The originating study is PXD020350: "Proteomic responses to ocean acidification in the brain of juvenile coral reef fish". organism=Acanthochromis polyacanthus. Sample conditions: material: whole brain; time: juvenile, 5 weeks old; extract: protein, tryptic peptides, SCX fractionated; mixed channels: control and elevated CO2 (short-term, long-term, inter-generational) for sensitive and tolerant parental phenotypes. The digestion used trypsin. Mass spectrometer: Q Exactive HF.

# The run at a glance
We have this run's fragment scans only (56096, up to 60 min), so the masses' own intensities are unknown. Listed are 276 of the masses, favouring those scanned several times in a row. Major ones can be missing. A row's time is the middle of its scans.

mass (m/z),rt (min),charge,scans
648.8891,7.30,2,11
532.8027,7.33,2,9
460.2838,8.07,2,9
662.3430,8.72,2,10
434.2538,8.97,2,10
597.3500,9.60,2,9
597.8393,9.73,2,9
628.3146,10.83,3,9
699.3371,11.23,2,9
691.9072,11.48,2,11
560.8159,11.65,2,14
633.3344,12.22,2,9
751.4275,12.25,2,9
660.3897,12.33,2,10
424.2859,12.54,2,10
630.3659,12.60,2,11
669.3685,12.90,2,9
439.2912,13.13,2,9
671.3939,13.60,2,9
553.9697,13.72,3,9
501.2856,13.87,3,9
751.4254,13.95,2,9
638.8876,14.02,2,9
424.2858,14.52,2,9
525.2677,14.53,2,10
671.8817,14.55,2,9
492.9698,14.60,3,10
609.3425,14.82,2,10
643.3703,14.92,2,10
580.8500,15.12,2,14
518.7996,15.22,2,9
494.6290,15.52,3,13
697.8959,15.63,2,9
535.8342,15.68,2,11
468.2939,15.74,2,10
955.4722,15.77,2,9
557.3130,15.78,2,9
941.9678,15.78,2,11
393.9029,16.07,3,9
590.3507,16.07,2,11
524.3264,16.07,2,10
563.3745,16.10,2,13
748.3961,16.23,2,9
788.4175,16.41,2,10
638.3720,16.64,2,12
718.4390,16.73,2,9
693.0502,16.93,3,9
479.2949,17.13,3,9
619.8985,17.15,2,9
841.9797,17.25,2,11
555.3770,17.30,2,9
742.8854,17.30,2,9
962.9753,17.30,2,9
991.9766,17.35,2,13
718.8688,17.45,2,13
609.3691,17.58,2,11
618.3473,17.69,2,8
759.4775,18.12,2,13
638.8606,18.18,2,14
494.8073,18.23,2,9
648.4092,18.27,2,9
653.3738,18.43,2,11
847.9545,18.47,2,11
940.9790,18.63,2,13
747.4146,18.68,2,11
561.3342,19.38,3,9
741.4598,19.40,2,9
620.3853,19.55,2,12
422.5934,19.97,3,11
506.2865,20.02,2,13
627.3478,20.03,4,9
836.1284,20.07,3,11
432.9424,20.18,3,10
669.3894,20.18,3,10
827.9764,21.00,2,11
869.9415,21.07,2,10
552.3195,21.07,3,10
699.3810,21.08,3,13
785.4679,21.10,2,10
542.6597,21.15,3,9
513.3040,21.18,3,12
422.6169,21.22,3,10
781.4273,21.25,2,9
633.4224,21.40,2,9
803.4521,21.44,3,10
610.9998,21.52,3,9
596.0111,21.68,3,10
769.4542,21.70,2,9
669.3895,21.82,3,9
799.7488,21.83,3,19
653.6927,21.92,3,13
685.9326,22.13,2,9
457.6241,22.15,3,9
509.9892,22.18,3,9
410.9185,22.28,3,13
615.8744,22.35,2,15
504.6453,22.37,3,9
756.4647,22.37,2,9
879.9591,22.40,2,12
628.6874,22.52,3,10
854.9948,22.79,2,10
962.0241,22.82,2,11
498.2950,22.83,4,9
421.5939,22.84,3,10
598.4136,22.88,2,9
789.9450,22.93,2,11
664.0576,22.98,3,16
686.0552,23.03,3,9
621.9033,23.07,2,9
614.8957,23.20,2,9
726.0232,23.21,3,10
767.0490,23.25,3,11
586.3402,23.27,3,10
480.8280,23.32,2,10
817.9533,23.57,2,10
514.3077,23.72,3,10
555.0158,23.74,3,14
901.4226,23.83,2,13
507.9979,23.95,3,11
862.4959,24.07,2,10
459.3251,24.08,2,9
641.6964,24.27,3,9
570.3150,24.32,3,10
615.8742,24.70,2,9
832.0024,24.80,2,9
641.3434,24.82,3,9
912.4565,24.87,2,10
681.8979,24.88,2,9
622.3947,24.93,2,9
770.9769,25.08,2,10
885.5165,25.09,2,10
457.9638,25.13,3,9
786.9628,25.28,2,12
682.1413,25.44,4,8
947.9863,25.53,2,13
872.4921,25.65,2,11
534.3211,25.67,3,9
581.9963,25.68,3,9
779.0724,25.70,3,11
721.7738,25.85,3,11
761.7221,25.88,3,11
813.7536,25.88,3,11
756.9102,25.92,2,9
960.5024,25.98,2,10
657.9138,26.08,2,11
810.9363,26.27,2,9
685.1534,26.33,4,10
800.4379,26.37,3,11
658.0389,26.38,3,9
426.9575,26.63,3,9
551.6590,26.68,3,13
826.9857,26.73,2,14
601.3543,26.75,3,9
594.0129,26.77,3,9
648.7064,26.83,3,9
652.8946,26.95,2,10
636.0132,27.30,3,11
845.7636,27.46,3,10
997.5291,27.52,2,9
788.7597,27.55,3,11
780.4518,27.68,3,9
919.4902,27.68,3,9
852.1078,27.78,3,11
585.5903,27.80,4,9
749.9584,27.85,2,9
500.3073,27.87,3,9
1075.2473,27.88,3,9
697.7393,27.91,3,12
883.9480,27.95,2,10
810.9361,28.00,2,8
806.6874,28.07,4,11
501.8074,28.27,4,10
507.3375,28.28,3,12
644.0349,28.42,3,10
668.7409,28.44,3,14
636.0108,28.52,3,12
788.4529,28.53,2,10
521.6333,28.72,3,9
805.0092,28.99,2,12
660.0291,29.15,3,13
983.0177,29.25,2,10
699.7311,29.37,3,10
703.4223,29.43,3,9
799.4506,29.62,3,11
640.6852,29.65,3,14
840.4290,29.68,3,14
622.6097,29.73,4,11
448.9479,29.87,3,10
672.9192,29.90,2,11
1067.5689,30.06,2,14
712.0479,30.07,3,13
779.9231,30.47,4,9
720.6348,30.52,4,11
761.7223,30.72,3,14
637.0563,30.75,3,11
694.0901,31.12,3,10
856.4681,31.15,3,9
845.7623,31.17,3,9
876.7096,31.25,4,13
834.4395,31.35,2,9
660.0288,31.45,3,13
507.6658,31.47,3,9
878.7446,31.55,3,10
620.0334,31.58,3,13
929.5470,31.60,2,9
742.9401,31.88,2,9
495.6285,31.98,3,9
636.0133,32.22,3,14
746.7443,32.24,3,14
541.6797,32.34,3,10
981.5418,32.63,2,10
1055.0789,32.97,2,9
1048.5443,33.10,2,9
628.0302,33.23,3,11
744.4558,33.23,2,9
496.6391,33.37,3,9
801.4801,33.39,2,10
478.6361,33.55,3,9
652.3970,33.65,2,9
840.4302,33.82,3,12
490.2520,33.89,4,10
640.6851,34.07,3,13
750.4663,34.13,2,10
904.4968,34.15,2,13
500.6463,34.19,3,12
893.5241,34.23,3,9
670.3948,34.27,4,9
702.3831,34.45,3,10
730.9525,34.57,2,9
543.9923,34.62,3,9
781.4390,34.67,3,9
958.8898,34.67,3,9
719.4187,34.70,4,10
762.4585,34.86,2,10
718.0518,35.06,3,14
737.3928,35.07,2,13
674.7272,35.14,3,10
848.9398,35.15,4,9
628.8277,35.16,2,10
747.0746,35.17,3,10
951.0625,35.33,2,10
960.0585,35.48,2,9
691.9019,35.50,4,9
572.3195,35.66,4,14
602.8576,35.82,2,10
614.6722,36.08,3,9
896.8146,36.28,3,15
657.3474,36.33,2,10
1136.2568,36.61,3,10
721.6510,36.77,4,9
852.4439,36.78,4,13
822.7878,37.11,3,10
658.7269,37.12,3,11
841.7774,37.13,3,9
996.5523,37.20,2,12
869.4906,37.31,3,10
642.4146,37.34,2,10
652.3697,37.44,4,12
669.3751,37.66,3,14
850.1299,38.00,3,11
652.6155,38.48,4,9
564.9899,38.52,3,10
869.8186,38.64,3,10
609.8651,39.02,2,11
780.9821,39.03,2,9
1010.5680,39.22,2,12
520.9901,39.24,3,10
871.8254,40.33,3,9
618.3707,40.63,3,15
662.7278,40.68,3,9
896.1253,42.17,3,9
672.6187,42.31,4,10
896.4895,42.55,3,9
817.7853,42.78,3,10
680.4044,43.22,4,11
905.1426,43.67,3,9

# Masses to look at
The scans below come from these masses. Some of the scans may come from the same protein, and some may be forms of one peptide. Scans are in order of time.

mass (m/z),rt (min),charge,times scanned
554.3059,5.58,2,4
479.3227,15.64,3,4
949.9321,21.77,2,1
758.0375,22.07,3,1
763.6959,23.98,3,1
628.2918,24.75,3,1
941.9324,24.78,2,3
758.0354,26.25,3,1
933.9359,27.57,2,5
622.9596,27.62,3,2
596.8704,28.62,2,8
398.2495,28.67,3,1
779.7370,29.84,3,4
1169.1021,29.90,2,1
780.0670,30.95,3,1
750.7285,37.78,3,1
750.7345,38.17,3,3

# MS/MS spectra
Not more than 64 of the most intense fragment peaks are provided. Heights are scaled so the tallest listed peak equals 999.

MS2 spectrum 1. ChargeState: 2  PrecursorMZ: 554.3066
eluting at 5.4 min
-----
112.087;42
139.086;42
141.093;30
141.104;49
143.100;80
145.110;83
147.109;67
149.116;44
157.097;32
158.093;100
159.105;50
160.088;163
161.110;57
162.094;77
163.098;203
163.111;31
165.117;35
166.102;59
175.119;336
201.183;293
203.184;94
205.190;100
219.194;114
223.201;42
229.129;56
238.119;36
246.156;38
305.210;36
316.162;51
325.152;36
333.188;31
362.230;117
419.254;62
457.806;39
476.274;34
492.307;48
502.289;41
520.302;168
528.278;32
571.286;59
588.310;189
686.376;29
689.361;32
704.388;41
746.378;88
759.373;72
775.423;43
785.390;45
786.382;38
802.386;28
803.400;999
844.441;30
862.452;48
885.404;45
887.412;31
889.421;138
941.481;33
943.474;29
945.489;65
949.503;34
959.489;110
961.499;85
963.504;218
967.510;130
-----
Peaks accounted for: 112.09 -> immonium R-NH3, 158.09 -> y1-NH3, 175.12 -> y1, 229.13 -> y2-NH3, 246.16 -> y2, 305.21 -> tag ion, 316.16 -> y3-NH3, 333.19 -> y3, 362.23 -> b1, 419.25 -> b2, 492.31 -> a3, 502.29 -> b3-H2O, 520.30 -> b3, 571.29 -> y6-NH3, 588.31 -> y6, 686.38 -> b5-H2O, 689.36 -> y7, 704.39 -> b5, 746.38 -> y8, 775.42 -> b6, 844.44 -> b7-H2O, 862.45 -> b7
Shortlist:
* (itraq8)-GGTPSASAR: 99%

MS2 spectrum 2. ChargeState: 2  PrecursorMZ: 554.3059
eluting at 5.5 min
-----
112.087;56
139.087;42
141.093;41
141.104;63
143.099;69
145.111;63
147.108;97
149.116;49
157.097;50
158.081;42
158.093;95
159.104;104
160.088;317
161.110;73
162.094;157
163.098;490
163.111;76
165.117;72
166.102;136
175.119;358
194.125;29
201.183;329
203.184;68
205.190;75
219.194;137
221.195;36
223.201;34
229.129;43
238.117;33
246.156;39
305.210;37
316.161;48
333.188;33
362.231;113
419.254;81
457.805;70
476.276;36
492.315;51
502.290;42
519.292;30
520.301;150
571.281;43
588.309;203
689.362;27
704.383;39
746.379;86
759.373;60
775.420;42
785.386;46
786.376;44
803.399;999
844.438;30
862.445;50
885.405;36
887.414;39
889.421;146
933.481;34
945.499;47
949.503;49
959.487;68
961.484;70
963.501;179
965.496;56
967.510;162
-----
Same precursor as scan 1 and at about the same time. Shared peaks include scan 1's b6, b7, y1, y2, y3, y6, y7 and y8.
Peaks accounted for: 112.09 -> immonium R-NH3, 158.09 -> y1-NH3, 175.12 -> y1, 229.13 -> y2-NH3, 246.16 -> y2, 305.21 -> tag ion, 316.16 -> y3-NH3, 333.19 -> y3, 362.23 -> b1, 419.25 -> b2, 492.32 -> a3, 502.29 -> b3-H2O, 520.30 -> b3, 571.28 -> y6-NH3, 588.31 -> y6, 689.36 -> y7, 704.38 -> b5, 746.38 -> y8, 775.42 -> b6, 844.44 -> b7-H2O, 862.45 -> b7, 933.48 -> b8
Shortlist:
* (itraq8)-GGTPSASAR: 99%

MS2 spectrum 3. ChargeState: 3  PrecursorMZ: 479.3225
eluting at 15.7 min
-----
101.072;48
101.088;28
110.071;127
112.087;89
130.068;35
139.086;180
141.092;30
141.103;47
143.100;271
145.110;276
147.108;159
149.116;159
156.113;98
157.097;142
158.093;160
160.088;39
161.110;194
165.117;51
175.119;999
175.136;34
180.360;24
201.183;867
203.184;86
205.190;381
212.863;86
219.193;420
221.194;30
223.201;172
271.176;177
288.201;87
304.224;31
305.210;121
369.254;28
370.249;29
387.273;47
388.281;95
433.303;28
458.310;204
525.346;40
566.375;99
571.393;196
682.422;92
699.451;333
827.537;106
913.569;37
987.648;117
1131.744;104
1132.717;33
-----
Peaks accounted for: 101.07 -> immonium Q, 112.09 -> immonium R-NH3, 158.09 -> y1-NH3, 175.12 -> y1, 271.18 -> y2-NH3, 288.20 -> y2, 305.21 -> tag ion, 369.25 -> b1 2+, 370.25 -> y3-NH3, 387.27 -> y3, 458.31 -> y4, 525.35 -> b4 2+, 566.38 -> b5-NH3 2+, 571.39 -> y5, 682.42 -> y6-NH3, 699.45 -> y6, 1131.74 -> b5-NH3
Shortlist:
* (itraq8)-K(itraq8)QLAVLR: 99%

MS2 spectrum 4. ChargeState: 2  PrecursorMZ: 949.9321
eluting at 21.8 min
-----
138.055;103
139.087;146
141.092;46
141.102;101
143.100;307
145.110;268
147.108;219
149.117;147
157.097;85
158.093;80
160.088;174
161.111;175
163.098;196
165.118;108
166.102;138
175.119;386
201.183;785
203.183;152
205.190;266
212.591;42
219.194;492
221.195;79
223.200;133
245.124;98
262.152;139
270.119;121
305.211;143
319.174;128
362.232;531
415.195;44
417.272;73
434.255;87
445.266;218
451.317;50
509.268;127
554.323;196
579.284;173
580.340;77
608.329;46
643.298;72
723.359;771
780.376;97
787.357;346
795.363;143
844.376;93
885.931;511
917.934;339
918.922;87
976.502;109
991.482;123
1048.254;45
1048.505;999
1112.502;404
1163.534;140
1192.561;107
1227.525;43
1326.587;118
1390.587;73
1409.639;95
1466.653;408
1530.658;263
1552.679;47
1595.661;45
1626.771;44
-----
Peaks accounted for: 158.09 -> y1-NH3, 175.12 -> y1, 245.12 -> y2-NH3, 262.15 -> y2, 305.21 -> tag ion, 362.23 -> b1, 445.27 -> b2-CH4SO, 509.27 -> b2, 579.28 -> y5-CH4SO, 608.33 -> b3-CH4SO, 723.36 -> b4-CH4SO, 780.38 -> b5-CH4SO, 787.36 -> b4, 795.36 -> y7-CH4SO, 844.38 -> b5, 917.93 -> precursor-CH4SO 2+, 976.50 -> b7-CH4SO, 991.48 -> y9-CH4SO, 1048.51 -> y10-CH4SO, 1112.50 -> y10, 1163.53 -> y11-CH4SO, 1227.53 -> y11, 1326.59 -> y12-CH4SO, 1390.59 -> y12
Shortlist:
* (itraq8)-GM(ox)YDGPVSEFSM(ox)SR: 99%

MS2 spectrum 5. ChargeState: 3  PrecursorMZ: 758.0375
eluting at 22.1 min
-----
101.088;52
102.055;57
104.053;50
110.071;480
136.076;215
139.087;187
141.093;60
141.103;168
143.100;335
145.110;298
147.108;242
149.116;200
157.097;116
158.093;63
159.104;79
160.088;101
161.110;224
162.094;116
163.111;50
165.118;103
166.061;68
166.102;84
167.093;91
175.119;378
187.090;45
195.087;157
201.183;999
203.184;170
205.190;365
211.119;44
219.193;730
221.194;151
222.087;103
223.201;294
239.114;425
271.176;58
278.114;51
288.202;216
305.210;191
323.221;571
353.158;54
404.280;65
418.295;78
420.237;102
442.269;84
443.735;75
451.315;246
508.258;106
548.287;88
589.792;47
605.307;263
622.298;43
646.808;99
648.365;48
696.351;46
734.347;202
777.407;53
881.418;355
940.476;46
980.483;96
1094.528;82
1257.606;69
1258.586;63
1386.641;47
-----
Peaks accounted for: 102.06 -> immonium E, 104.05 -> immonium M, 110.07 -> immonium H, 136.08 -> immonium Y, 158.09 -> y1-NH3, 175.12 -> y1, 271.18 -> y2-NH3, 288.20 -> y2, 305.21 -> tag ion, 443.74 -> b6 2+, 508.26 -> b7 2+, 548.29 -> y4, 589.79 -> b8 2+, 605.31 -> y5, 646.81 -> b9 2+, 696.35 -> b10 2+, 734.35 -> y6, 881.42 -> y7, 980.48 -> y8, 1094.53 -> y9, 1257.61 -> y10, 1386.64 -> y11
Shortlist:
* (itraq8)-THNSAAEYNVFEGMELR: 98%

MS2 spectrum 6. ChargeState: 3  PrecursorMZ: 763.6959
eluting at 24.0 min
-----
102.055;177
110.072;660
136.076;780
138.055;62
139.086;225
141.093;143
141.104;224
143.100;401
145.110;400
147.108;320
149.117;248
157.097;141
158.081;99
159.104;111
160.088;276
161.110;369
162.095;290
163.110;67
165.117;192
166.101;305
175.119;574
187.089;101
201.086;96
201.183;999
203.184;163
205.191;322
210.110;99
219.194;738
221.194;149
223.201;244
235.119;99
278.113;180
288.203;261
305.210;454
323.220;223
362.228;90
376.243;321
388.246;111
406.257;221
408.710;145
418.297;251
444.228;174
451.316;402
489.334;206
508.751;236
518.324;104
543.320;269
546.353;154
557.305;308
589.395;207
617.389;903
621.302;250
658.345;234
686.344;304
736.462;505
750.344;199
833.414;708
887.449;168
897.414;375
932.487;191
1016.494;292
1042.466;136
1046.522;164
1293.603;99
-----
Peaks accounted for: 102.06 -> immonium E, 110.07 -> immonium H, 136.08 -> immonium Y, 175.12 -> y1, 288.20 -> y2, 305.21 -> tag ion, 406.26 -> b1, 408.71 -> b5 2+, 444.23 -> b6 2+, 508.75 -> b7 2+, 543.32 -> b2, 557.31 -> y5-CH4SO, 621.30 -> y5, 658.35 -> b3, 686.34 -> y6-CH4SO, 750.34 -> y6, 833.41 -> y7-CH4SO, 887.45 -> b6, 897.41 -> y7, 932.49 -> y8-CH4SO, 1016.49 -> b7, 1046.52 -> y9-CH4SO, 1293.60 -> b9
Shortlist:
* (itraq8)-THN(deam)SAAEYNVFEGM(ox)ELR: 99%

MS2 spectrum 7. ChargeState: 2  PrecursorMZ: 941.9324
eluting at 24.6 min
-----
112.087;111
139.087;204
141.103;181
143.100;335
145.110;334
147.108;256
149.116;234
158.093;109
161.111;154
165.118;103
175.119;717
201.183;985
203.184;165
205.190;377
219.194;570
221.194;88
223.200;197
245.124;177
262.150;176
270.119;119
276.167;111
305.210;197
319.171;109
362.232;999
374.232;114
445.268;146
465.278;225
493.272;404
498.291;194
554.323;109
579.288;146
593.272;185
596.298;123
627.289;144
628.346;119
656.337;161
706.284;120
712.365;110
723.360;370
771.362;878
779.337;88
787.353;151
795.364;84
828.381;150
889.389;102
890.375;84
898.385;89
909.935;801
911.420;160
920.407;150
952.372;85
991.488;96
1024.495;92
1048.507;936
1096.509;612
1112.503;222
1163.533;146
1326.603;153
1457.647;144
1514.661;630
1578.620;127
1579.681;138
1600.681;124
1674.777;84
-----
Compared with scan 4, this peptide measures about 16.00 Da lighter. The peaks in common include scan 4's b1, y1, y2 and y10. Moved by the same mass: that scan's b2 to 493.27, b4 to 771.36, b5 to 828.38.
Peaks accounted for: 112.09 -> immonium R-NH3, 158.09 -> y1-NH3, 175.12 -> y1, 245.12 -> y2-NH3, 262.15 -> y2, 305.21 -> tag ion, 362.23 -> b1, 465.28 -> a2, 493.27 -> b2, 579.29 -> y5-CH4SO, 628.35 -> a3, 656.34 -> b3, 771.36 -> b4, 795.36 -> y7-CH4SO, 828.38 -> b5, 909.94 -> precursor-CH4SO 2+, 991.49 -> y9-CH4SO, 1024.50 -> b7, 1048.51 -> y10-CH4SO, 1112.50 -> y10, 1163.53 -> y11-CH4SO
Shortlist:
* (itraq8)-GMYDGPVSEFSM(ox)SR: 99%

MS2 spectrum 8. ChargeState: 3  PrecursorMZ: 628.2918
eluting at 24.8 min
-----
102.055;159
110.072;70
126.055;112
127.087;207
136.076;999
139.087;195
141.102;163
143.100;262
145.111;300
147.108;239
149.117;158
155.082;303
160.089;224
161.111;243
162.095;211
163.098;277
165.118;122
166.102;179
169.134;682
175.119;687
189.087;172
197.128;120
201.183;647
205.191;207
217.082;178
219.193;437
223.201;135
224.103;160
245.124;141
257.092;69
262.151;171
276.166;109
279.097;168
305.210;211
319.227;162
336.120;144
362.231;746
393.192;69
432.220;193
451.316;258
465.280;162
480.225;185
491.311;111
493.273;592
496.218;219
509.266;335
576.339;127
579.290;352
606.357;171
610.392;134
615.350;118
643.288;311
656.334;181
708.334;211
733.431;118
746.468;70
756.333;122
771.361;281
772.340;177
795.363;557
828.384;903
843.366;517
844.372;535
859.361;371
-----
Same neutral mass as scan 7, in a different charge state and at about the same time. The peaks in common include that scan's b1, b2, b3, b4, b5, y1 and y2.
Peaks accounted for: 102.06 -> immonium E, 136.08 -> immonium Y, 175.12 -> y1, 245.12 -> y2-NH3, 262.15 -> y2, 305.21 -> tag ion, 336.12 -> int(YDG), 362.23 -> b1, 432.22 -> y4-CH4SO, 465.28 -> a2, 493.27 -> b2, 496.22 -> y4, 579.29 -> y5-CH4SO, 643.29 -> y5, 656.33 -> b3, 708.33 -> y6-CH4SO, 771.36 -> b4, 795.36 -> y7-CH4SO, 828.38 -> b5, 859.36 -> y7
Shortlist:
* (itraq8)-GMYDGPVSEFSM(ox)SR: 99%

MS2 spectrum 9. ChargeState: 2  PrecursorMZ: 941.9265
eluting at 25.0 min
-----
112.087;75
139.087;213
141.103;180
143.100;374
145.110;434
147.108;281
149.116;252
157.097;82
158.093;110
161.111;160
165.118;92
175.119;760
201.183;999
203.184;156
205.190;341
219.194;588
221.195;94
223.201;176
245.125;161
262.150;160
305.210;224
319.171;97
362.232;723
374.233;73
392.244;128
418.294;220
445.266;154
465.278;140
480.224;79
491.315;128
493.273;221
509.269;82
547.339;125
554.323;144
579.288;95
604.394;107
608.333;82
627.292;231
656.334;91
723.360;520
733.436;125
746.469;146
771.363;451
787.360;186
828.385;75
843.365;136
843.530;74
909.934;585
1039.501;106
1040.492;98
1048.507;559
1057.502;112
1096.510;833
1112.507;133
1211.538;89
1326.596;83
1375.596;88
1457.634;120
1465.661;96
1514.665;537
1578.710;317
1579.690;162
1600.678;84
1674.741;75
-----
Same precursor as scan 7 and at about the same time. A modification may sit on another residue here, which would move the fragments between the two sites. The peaks in common include that scan's b1, y1 and y2.
Peaks accounted for: 112.09 -> immonium R-NH3, 158.09 -> y1-NH3, 175.12 -> y1, 245.13 -> y2-NH3, 262.15 -> y2, 305.21 -> tag ion, 362.23 -> b1, 480.22 -> y4, 509.27 -> b2, 608.33 -> b3-CH4SO, 627.29 -> y5, 723.36 -> b4-CH4SO, 787.36 -> b4, 843.37 -> y7, 909.93 -> precursor-CH4SO 2+, 1096.51 -> y10, 1211.54 -> y11, 1457.63 -> y13-CH4SO
Shortlist:
* (itraq8)-GM(ox)YDGPVSEFSMSR: 90%

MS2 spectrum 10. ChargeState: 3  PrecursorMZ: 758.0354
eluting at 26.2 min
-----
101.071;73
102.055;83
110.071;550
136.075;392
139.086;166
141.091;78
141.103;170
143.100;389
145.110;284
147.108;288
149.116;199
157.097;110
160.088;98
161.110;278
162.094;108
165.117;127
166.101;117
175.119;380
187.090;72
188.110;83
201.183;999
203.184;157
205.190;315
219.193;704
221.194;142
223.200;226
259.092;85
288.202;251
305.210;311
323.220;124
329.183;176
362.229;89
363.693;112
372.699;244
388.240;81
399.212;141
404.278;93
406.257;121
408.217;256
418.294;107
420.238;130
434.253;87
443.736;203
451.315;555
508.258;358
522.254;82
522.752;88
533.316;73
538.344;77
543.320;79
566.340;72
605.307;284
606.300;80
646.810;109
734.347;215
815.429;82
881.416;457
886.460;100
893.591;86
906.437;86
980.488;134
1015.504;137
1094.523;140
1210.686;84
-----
The same precursor as scan 5, but 4 min later. Recurring here: scan 5's b9 2+, y1, y2, y5, y6, y7, y8 and y9.
Peaks accounted for: 102.06 -> immonium E, 110.07 -> immonium H, 136.08 -> immonium Y, 175.12 -> y1, 288.20 -> y2, 305.21 -> tag ion, 329.18 -> b3 2+, 363.69 -> b4-H2O 2+, 372.70 -> b4 2+, 399.21 -> b5-H2O 2+, 406.26 -> b1, 408.22 -> b5 2+, 443.74 -> b6 2+, 508.26 -> b7 2+, 543.32 -> b2, 605.31 -> y5, 646.81 -> b9 2+, 734.35 -> y6, 815.43 -> b5, 881.42 -> y7, 886.46 -> b6, 980.49 -> y8, 1015.50 -> b7, 1094.52 -> y9
Shortlist:
* (itraq8)-THNSAAEYNVFEGMELR: 99%

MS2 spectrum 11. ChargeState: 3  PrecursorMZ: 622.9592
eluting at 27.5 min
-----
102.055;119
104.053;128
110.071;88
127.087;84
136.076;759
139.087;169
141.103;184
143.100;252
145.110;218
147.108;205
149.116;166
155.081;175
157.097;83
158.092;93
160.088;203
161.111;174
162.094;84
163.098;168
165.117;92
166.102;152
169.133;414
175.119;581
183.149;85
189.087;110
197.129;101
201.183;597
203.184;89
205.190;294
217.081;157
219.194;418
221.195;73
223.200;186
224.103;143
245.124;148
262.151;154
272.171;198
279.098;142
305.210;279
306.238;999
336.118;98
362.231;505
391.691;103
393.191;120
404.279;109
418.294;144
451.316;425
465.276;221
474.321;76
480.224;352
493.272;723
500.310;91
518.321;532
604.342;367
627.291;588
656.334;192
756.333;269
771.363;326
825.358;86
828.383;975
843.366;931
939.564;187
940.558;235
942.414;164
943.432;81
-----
Against scan 9, this peptide measures about 15.98 Da lighter. The peaks in common include that scan's b1, y1, y2, y4, y5 and y7. Shifted by that mass: scan 9's b4 to 771.36.
Peaks accounted for: 102.06 -> immonium E, 104.05 -> immonium M, 127.09 -> int(GP-CO), 136.08 -> immonium Y, 155.08 -> int(GP), 158.09 -> y1-NH3, 169.13 -> int(PV-CO), 175.12 -> y1, 189.09 -> int(SE-CO), 197.13 -> int(PV), 217.08 -> int(SE), 245.12 -> y2-NH3, 262.15 -> y2, 279.10 -> int(YD), 305.21 -> tag ion, 336.12 -> int(YDG), 362.23 -> b1, 393.19 -> y3, 465.28 -> a2, 480.22 -> y4, 493.27 -> b2, 627.29 -> y5, 656.33 -> b3, 756.33 -> y6, 771.36 -> b4, 825.36 -> y7-H2O, 828.38 -> b5, 843.37 -> y7
Shortlist:
* (itraq8)-GMYDGPVSEFSMSR: 99%

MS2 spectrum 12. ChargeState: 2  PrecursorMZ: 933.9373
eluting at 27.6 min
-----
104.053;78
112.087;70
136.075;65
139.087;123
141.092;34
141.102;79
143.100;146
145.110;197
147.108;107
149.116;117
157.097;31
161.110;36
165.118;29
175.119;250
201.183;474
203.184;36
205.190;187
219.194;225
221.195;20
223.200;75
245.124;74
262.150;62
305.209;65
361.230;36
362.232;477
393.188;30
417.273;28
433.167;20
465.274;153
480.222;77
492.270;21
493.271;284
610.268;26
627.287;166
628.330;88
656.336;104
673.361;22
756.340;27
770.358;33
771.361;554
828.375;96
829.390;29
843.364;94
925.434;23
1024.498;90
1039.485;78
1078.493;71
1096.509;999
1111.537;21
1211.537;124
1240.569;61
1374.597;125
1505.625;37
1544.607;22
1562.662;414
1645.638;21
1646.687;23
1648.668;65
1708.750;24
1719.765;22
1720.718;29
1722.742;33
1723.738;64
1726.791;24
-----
The same neutral mass as scan 11, in a different charge state and at about the same time. The peaks in common include scan 11's b5, y1, y2, y3, y4, y5, y6 and y7.
Peaks accounted for: 104.05 -> immonium M, 112.09 -> immonium R-NH3, 136.08 -> immonium Y, 175.12 -> y1, 245.12 -> y2-NH3, 262.15 -> y2, 305.21 -> tag ion, 362.23 -> b1, 393.19 -> y3, 433.17 -> int(YDGP), 465.27 -> a2, 480.22 -> y4, 493.27 -> b2, 610.27 -> y5-NH3, 627.29 -> y5, 656.34 -> b3, 756.34 -> y6, 771.36 -> b4, 828.38 -> b5, 843.36 -> y7, 925.43 -> b6, 1024.50 -> b7, 1039.49 -> y9, 1078.49 -> y10-H2O, 1096.51 -> y10, 1111.54 -> b8, 1211.54 -> y11, 1240.57 -> b9, 1374.60 -> y12, 1505.63 -> y13
Shortlist:
* (itraq8)-GMYDGPVSEFSMSR: 99%

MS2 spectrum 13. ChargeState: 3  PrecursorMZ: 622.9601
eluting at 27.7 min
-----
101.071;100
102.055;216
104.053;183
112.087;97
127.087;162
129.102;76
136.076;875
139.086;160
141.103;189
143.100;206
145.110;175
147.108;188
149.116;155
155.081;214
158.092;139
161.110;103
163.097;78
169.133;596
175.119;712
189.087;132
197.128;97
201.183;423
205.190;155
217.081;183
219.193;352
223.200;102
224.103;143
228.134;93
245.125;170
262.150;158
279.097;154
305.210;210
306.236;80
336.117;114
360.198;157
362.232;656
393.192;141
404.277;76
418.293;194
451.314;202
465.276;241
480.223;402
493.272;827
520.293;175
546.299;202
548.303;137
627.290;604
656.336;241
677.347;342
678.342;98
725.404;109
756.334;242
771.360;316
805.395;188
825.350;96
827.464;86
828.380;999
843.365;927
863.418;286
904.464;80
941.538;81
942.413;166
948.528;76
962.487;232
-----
Same neutral mass as scan 12, in a different charge state and at about the same time. Recurring here: scan 12's b5, y1, y2, y3, y4, y5, y6 and y7.
Peaks accounted for: 102.06 -> immonium E, 104.05 -> immonium M, 112.09 -> immonium R-NH3, 127.09 -> int(GP-CO), 136.08 -> immonium Y, 155.08 -> int(GP), 158.09 -> y1-NH3, 169.13 -> int(PV-CO), 175.12 -> y1, 189.09 -> int(SE-CO), 197.13 -> int(PV), 217.08 -> int(SE), 245.13 -> y2-NH3, 262.15 -> y2, 279.10 -> int(YD), 305.21 -> tag ion, 336.12 -> int(YDG), 362.23 -> b1, 393.19 -> y3, 465.28 -> a2, 480.22 -> y4, 493.27 -> b2, 627.29 -> y5, 656.34 -> b3, 756.33 -> y6, 771.36 -> b4, 825.35 -> y7-H2O, 828.38 -> b5, 843.37 -> y7
Shortlist:
* (itraq8)-GMYDGPVSEFSMSR: 99%
Likely interfering peptide: (itraq8)-GWEEGVVQMSVGQR, charge 3, m/z 622.65; its peaks: 360.20 -> y3, 546.30 -> y5, 805.40 -> y7, 863.42 -> b5, 904.46 -> y8, 962.49 -> b6

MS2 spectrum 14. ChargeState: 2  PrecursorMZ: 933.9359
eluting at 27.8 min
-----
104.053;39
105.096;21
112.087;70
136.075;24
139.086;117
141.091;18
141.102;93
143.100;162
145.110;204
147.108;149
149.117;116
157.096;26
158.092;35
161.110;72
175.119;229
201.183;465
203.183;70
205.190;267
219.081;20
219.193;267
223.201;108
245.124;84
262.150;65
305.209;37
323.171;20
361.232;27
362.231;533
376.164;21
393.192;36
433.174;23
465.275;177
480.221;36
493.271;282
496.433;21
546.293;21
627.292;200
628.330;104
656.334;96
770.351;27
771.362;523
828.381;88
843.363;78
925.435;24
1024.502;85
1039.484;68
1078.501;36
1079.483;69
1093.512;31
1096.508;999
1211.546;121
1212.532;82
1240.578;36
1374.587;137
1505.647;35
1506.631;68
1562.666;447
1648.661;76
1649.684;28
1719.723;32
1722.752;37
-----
Same neutral mass as scan 13, at another charge and at about the same time. Shared peaks include that scan's b4, b5, y1, y2, y3, y4, y5 and y7.
Peaks accounted for: 104.05 -> immonium M, 112.09 -> immonium R-NH3, 136.08 -> immonium Y, 158.09 -> y1-NH3, 175.12 -> y1, 219.08 -> int(SM), 245.12 -> y2-NH3, 262.15 -> y2, 305.21 -> tag ion, 362.23 -> b1, 376.16 -> y3-NH3, 393.19 -> y3, 465.28 -> a2, 480.22 -> y4, 493.27 -> b2, 627.29 -> y5, 656.33 -> b3, 771.36 -> b4, 828.38 -> b5, 843.36 -> y7, 925.44 -> b6, 1024.50 -> b7, 1039.48 -> y9, 1078.50 -> y10-H2O, 1079.48 -> y10-NH3, 1093.51 -> b8-H2O, 1096.51 -> y10, 1211.55 -> y11, 1240.58 -> b9, 1374.59 -> y12, 1505.65 -> y13
Shortlist:
* (itraq8)-GMYDGPVSEFSMSR: 99%

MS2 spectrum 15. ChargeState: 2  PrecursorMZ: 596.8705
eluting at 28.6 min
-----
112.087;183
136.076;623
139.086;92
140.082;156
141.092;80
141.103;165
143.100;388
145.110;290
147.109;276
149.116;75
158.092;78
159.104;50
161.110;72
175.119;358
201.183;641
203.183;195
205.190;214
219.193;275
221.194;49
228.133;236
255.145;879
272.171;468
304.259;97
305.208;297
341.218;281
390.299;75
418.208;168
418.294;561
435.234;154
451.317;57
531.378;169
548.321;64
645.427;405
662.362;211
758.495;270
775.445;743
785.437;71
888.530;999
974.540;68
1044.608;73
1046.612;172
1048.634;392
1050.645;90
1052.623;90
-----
Peaks accounted for: 112.09 -> immonium R-NH3, 136.08 -> immonium Y, 158.09 -> y1-NH3, 175.12 -> y1, 228.13 -> int(LN), 255.15 -> y2-NH3, 272.17 -> y2, 341.22 -> int(LNL), 390.30 -> a1, 418.21 -> y3-NH3, 418.29 -> b1, 435.23 -> y3, 531.38 -> b2, 548.32 -> y4, 645.43 -> b3, 662.36 -> y5, 758.50 -> b4, 775.45 -> y6
Shortlist:
* (itraq8)-ILNLYPR: 99%

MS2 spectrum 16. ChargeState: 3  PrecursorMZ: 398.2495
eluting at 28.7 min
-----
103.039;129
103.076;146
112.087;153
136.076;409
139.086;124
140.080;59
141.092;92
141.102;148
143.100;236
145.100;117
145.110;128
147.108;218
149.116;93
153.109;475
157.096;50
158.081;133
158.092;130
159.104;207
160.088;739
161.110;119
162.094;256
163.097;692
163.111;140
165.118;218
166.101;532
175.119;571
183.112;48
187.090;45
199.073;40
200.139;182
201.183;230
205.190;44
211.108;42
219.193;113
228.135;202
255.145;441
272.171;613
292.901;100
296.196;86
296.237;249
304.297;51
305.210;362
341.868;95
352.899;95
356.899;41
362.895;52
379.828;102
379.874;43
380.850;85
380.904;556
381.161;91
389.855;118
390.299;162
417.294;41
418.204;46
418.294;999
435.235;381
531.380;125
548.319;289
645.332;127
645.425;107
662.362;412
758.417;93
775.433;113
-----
Same neutral mass as scan 15, at another charge and at about the same time. Recurring here: that scan's b1, b2, b3, y1, y2, y3, y4 and y5.
Peaks accounted for: 112.09 -> immonium R-NH3, 136.08 -> immonium Y, 158.09 -> y1-NH3, 175.12 -> y1, 255.15 -> y2-NH3, 272.17 -> y2, 305.21 -> tag ion, 390.30 -> a1, 418.20 -> y3-NH3, 418.29 -> b1, 435.24 -> y3, 531.38 -> b2, 548.32 -> y4, 645.33 -> y5-NH3, 645.43 -> b3, 662.36 -> y5, 758.42 -> y6-NH3
Shortlist:
* (itraq8)-ILNLYPR: 99%

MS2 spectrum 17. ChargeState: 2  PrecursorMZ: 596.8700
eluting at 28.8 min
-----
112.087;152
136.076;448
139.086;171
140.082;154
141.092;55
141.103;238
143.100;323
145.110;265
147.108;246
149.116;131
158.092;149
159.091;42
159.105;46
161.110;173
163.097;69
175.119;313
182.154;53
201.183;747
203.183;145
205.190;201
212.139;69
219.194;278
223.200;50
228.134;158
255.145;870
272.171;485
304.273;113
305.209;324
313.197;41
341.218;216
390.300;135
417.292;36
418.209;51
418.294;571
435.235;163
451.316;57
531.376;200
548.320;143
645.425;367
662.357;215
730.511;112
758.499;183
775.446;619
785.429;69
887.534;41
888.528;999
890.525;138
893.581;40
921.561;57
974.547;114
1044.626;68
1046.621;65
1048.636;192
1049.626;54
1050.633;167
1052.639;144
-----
Same precursor as scan 15 and at about the same time. The peaks in common include that scan's b3, b4, y1, y2, y3, y4, y5 and y6.
Peaks accounted for: 112.09 -> immonium R-NH3, 136.08 -> immonium Y, 158.09 -> y1-NH3, 175.12 -> y1, 228.13 -> int(LN), 255.15 -> y2-NH3, 272.17 -> y2, 305.21 -> tag ion, 341.22 -> int(LNL), 390.30 -> a1, 418.21 -> y3-NH3, 418.29 -> b1, 435.24 -> y3, 531.38 -> b2, 548.32 -> y4, 645.43 -> b3, 662.36 -> y5, 730.51 -> a4, 758.50 -> b4, 775.45 -> y6, 921.56 -> b5
Shortlist:
* (itraq8)-ILNLYPR: 99%

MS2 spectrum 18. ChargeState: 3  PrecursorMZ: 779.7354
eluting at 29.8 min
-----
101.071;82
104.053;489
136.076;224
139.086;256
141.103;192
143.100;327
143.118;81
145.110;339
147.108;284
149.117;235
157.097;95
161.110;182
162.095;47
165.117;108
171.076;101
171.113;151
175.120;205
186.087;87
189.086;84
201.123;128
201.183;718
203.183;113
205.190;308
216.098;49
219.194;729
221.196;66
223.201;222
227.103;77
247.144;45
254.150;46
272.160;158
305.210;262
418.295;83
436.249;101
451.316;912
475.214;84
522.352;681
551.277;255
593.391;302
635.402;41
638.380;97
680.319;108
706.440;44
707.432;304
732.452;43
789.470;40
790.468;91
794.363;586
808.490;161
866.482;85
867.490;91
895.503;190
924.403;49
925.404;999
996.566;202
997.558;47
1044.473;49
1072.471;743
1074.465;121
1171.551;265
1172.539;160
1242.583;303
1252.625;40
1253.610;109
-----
Peaks accounted for: 104.05 -> immonium M, 143.12 -> int(VA-CO), 171.08 -> int(TS-H2O), 171.11 -> int(VA), 186.09 -> int(NA), 189.09 -> int(TS), 201.12 -> int(VT), 216.10 -> int(TN), 247.14 -> int(FV), 254.15 -> int(AVT-H2O), 272.16 -> int(AVT), 305.21 -> tag ion, 436.25 -> b1, 451.32 -> y1, 522.35 -> y2, 551.28 -> b2, 593.39 -> y3, 680.32 -> b3, 707.43 -> y4, 790.47 -> y5-H2O, 794.36 -> b4, 808.49 -> y5, 895.50 -> y6, 925.40 -> b5, 996.57 -> y7, 1044.47 -> a6, 1072.47 -> b6, 1171.55 -> b7, 1242.58 -> b8
Shortlist:
* (itraq8)-MDENMFVAVTSTNAAK(itraq8): 99%

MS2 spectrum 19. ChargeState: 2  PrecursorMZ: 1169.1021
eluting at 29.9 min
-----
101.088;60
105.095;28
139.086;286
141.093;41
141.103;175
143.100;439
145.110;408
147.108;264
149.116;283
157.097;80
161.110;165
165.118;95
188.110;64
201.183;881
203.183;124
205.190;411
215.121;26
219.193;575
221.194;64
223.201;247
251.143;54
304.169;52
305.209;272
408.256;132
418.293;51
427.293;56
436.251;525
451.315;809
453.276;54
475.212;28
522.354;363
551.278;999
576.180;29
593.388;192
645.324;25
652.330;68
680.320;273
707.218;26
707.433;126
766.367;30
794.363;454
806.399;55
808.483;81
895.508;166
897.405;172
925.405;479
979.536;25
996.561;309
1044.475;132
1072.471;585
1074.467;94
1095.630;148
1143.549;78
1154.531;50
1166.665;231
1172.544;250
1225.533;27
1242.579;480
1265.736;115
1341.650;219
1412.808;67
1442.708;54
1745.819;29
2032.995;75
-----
Same neutral mass as scan 18, in a different charge state and at about the same time. Shared peaks include scan 18's b8, y1, y2, y3, y4, y5, y6 and y7.
Peaks accounted for: 305.21 -> tag ion, 408.26 -> a1, 436.25 -> b1, 451.32 -> y1, 522.35 -> y2, 551.28 -> b2, 593.39 -> y3, 652.33 -> a3, 680.32 -> b3, 707.43 -> y4, 766.37 -> a4, 794.36 -> b4, 808.48 -> y5, 895.51 -> y6, 897.41 -> a5, 925.41 -> b5, 979.54 -> y7-NH3, 996.56 -> y7, 1044.48 -> a6, 1072.47 -> b6, 1095.63 -> y8, 1166.67 -> y9, 1242.58 -> b8, 1265.74 -> y10, 1341.65 -> b9, 1412.81 -> y11, 1442.71 -> b10
Shortlist:
* (itraq8)-MDENMFVAVTSTNAAK(itraq8): 99%

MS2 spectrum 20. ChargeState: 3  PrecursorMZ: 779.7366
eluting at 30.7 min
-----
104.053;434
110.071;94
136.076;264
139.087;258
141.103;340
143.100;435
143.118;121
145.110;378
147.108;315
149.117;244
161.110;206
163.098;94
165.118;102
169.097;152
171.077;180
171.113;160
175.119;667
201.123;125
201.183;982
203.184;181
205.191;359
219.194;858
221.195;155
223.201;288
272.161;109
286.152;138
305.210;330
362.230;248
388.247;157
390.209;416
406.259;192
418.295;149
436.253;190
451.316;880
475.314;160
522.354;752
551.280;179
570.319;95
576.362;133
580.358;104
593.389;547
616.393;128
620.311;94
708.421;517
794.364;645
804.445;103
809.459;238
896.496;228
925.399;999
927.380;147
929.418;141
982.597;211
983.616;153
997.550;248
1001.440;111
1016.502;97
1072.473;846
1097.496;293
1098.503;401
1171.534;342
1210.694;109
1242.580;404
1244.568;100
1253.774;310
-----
The same neutral mass as scan 19, at another charge. Recurring here: that scan's b2, b4, b5, b6, b8, y1, y2 and y3.
Peaks accounted for: 104.05 -> immonium M, 272.16 -> int(AVT), 305.21 -> tag ion, 436.25 -> b1, 451.32 -> y1, 522.35 -> y2, 551.28 -> b2, 576.36 -> y3-NH3, 593.39 -> y3, 794.36 -> b4, 925.40 -> b5, 1072.47 -> b6, 1171.53 -> b7, 1242.58 -> b8
Shortlist:
* (itraq8)-MDENMFVAVTSTNAAK(itraq8): 99%

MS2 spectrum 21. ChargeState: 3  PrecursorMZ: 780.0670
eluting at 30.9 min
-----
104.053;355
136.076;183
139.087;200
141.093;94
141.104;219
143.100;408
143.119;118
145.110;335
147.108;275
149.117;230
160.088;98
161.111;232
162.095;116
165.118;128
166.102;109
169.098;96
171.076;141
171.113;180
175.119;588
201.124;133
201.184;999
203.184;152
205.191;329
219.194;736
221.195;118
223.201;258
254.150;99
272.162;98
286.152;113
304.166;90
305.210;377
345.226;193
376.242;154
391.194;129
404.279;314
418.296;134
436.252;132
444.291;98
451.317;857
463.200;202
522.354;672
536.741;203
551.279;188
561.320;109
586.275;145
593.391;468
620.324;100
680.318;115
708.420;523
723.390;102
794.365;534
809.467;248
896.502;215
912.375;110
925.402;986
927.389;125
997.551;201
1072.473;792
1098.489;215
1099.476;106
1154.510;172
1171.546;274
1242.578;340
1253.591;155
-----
Compared with scan 19, this peptide measures about 0.99 Da heavier. Shared peaks include scan 19's b3, b4, b5, b6, b8, y1, y2 and y3. Shifted by that mass: that scan's y4 to 708.42, y5 to 809.47, y6 to 896.50, y7 to 997.55.
Peaks accounted for: 104.05 -> immonium M, 143.12 -> int(VA-CO), 171.11 -> int(VA), 201.12 -> int(VT), 254.15 -> int(AVT-H2O), 272.16 -> int(AVT), 305.21 -> tag ion, 436.25 -> b1, 451.32 -> y1, 522.35 -> y2, 551.28 -> b2, 593.39 -> y3, 680.32 -> b3, 708.42 -> y4, 794.37 -> b4, 809.47 -> y5, 896.50 -> y6, 925.40 -> b5, 997.55 -> y7, 1072.47 -> b6, 1154.51 -> b7-NH3, 1171.55 -> b7, 1242.58 -> b8
Shortlist:
* (itraq8)-MDENMFVAVTSTN(deam)AAK(itraq8): 99%

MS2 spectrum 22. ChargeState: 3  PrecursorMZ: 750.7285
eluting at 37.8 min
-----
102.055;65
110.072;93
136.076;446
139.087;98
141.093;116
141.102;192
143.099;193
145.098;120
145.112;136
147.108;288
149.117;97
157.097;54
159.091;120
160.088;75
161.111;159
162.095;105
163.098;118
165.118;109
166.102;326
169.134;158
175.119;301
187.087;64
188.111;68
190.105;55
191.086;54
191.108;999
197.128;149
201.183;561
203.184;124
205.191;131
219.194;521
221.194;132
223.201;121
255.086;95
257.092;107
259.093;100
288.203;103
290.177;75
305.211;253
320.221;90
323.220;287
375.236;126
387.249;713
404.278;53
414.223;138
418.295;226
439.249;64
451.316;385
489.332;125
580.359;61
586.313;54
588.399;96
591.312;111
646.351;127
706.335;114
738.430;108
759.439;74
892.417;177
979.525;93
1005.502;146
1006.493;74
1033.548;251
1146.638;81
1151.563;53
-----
Peaks accounted for: 159.09 -> immonium W, 175.12 -> y1, 288.20 -> y2, 305.21 -> tag ion, 375.24 -> y3, 418.30 -> b1, 489.33 -> b2, 588.40 -> b3, 591.31 -> y5, 706.34 -> y6, 892.42 -> y7, 1005.50 -> y8, 1033.55 -> b8, 1146.64 -> b9
Shortlist:
* (itraq8)-IAVGSDADLVIWDTDSIR: 90%

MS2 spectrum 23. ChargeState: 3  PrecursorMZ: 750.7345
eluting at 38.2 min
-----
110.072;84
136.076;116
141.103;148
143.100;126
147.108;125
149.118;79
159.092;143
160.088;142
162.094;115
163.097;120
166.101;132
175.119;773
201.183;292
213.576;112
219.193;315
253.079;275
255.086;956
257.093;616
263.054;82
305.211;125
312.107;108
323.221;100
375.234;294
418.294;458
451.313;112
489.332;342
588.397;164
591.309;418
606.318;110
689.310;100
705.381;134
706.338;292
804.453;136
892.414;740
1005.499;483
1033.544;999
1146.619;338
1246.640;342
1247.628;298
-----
The same precursor as scan 22 and at about the same time. The peaks in common include that scan's b8, b9, y1, y3, y5, y6, y7 and y8.
Peaks accounted for: 159.09 -> immonium W, 175.12 -> y1, 305.21 -> tag ion, 375.23 -> y3, 418.29 -> b1, 489.33 -> b2, 588.40 -> b3, 591.31 -> y5, 689.31 -> y6-NH3, 706.34 -> y6, 892.41 -> y7, 1005.50 -> y8, 1033.54 -> b8, 1146.62 -> b9
Shortlist:
* (itraq8)-IAVGSDADLVIWDTDSIR: 99%

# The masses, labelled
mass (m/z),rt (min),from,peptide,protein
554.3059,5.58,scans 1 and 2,(itraq8)-GGTPSASAR,Dihydropyrimidinase like 3 (A0A3Q1GHY4)
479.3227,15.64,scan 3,(itraq8)-K(itraq8)QLAVLR,Dihydropyrimidinase like 3 (A0A3Q1GHY4)
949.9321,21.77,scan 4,(itraq8)-GM(ox)YDGPVSEFSM(ox)SR,Dihydropyrimidinase like 3 (A0A3Q1GHY4)
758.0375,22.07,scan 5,(itraq8)-THNSAAEYNVFEGMELR,Dihydropyrimidinase like 3 (A0A3Q1GHY4)
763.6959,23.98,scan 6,(itraq8)-THN(deam)SAAEYNVFEGM(ox)ELR,Dihydropyrimidinase like 3 (A0A3Q1GHY4)
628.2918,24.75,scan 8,(itraq8)-GMYDGPVSEFSM(ox)SR,Dihydropyrimidinase like 3 (A0A3Q1GHY4)
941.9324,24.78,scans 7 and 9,(itraq8)-GMYDGPVSEFSM(ox)SR,Dihydropyrimidinase like 3 (A0A3Q1GHY4)
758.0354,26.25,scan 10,(itraq8)-THNSAAEYNVFEGMELR,Dihydropyrimidinase like 3 (A0A3Q1GHY4)
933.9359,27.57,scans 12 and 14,(itraq8)-GMYDGPVSEFSMSR,Dihydropyrimidinase like 3 (A0A3Q1GHY4)
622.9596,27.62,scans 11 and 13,(itraq8)-GMYDGPVSEFSMSR,Dihydropyrimidinase like 3 (A0A3Q1GHY4)
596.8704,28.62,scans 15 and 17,(itraq8)-ILNLYPR,Dihydropyrimidinase like 3 (A0A3Q1GHY4)
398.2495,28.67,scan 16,(itraq8)-ILNLYPR,Dihydropyrimidinase like 3 (A0A3Q1GHY4)
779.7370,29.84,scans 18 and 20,(itraq8)-MDENMFVAVTSTNAAK(itraq8),Dihydropyrimidinase like 3 (A0A3Q1GHY4)
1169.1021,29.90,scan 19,(itraq8)-MDENMFVAVTSTNAAK(itraq8),Dihydropyrimidinase like 3 (A0A3Q1GHY4)
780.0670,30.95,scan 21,(itraq8)-MDENMFVAVTSTN(deam)AAK(itraq8),Dihydropyrimidinase like 3 (A0A3Q1GHY4)
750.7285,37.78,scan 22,(itraq8)-IAVGSDADLVIWDTDSIR,Dihydropyrimidinase like 3 (A0A3Q1GHY4)
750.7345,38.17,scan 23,(itraq8)-IAVGSDADLVIWDTDSIR,Dihydropyrimidinase like 3 (A0A3Q1GHY4)

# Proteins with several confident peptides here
- Scans 1, 2, 3, 4, 5, 6, 7, 8, 9, 10, 11, 12, 13, 14, 15, 16, 17, 18, 19, 20, 21, 22 and 23: 7 peptides of Dihydropyrimidinase like 3 (A0A3Q1GHY4). These scans cover residues 375-397, 401-418, 424-440, 486-492 and 497-519 of its 575 residues.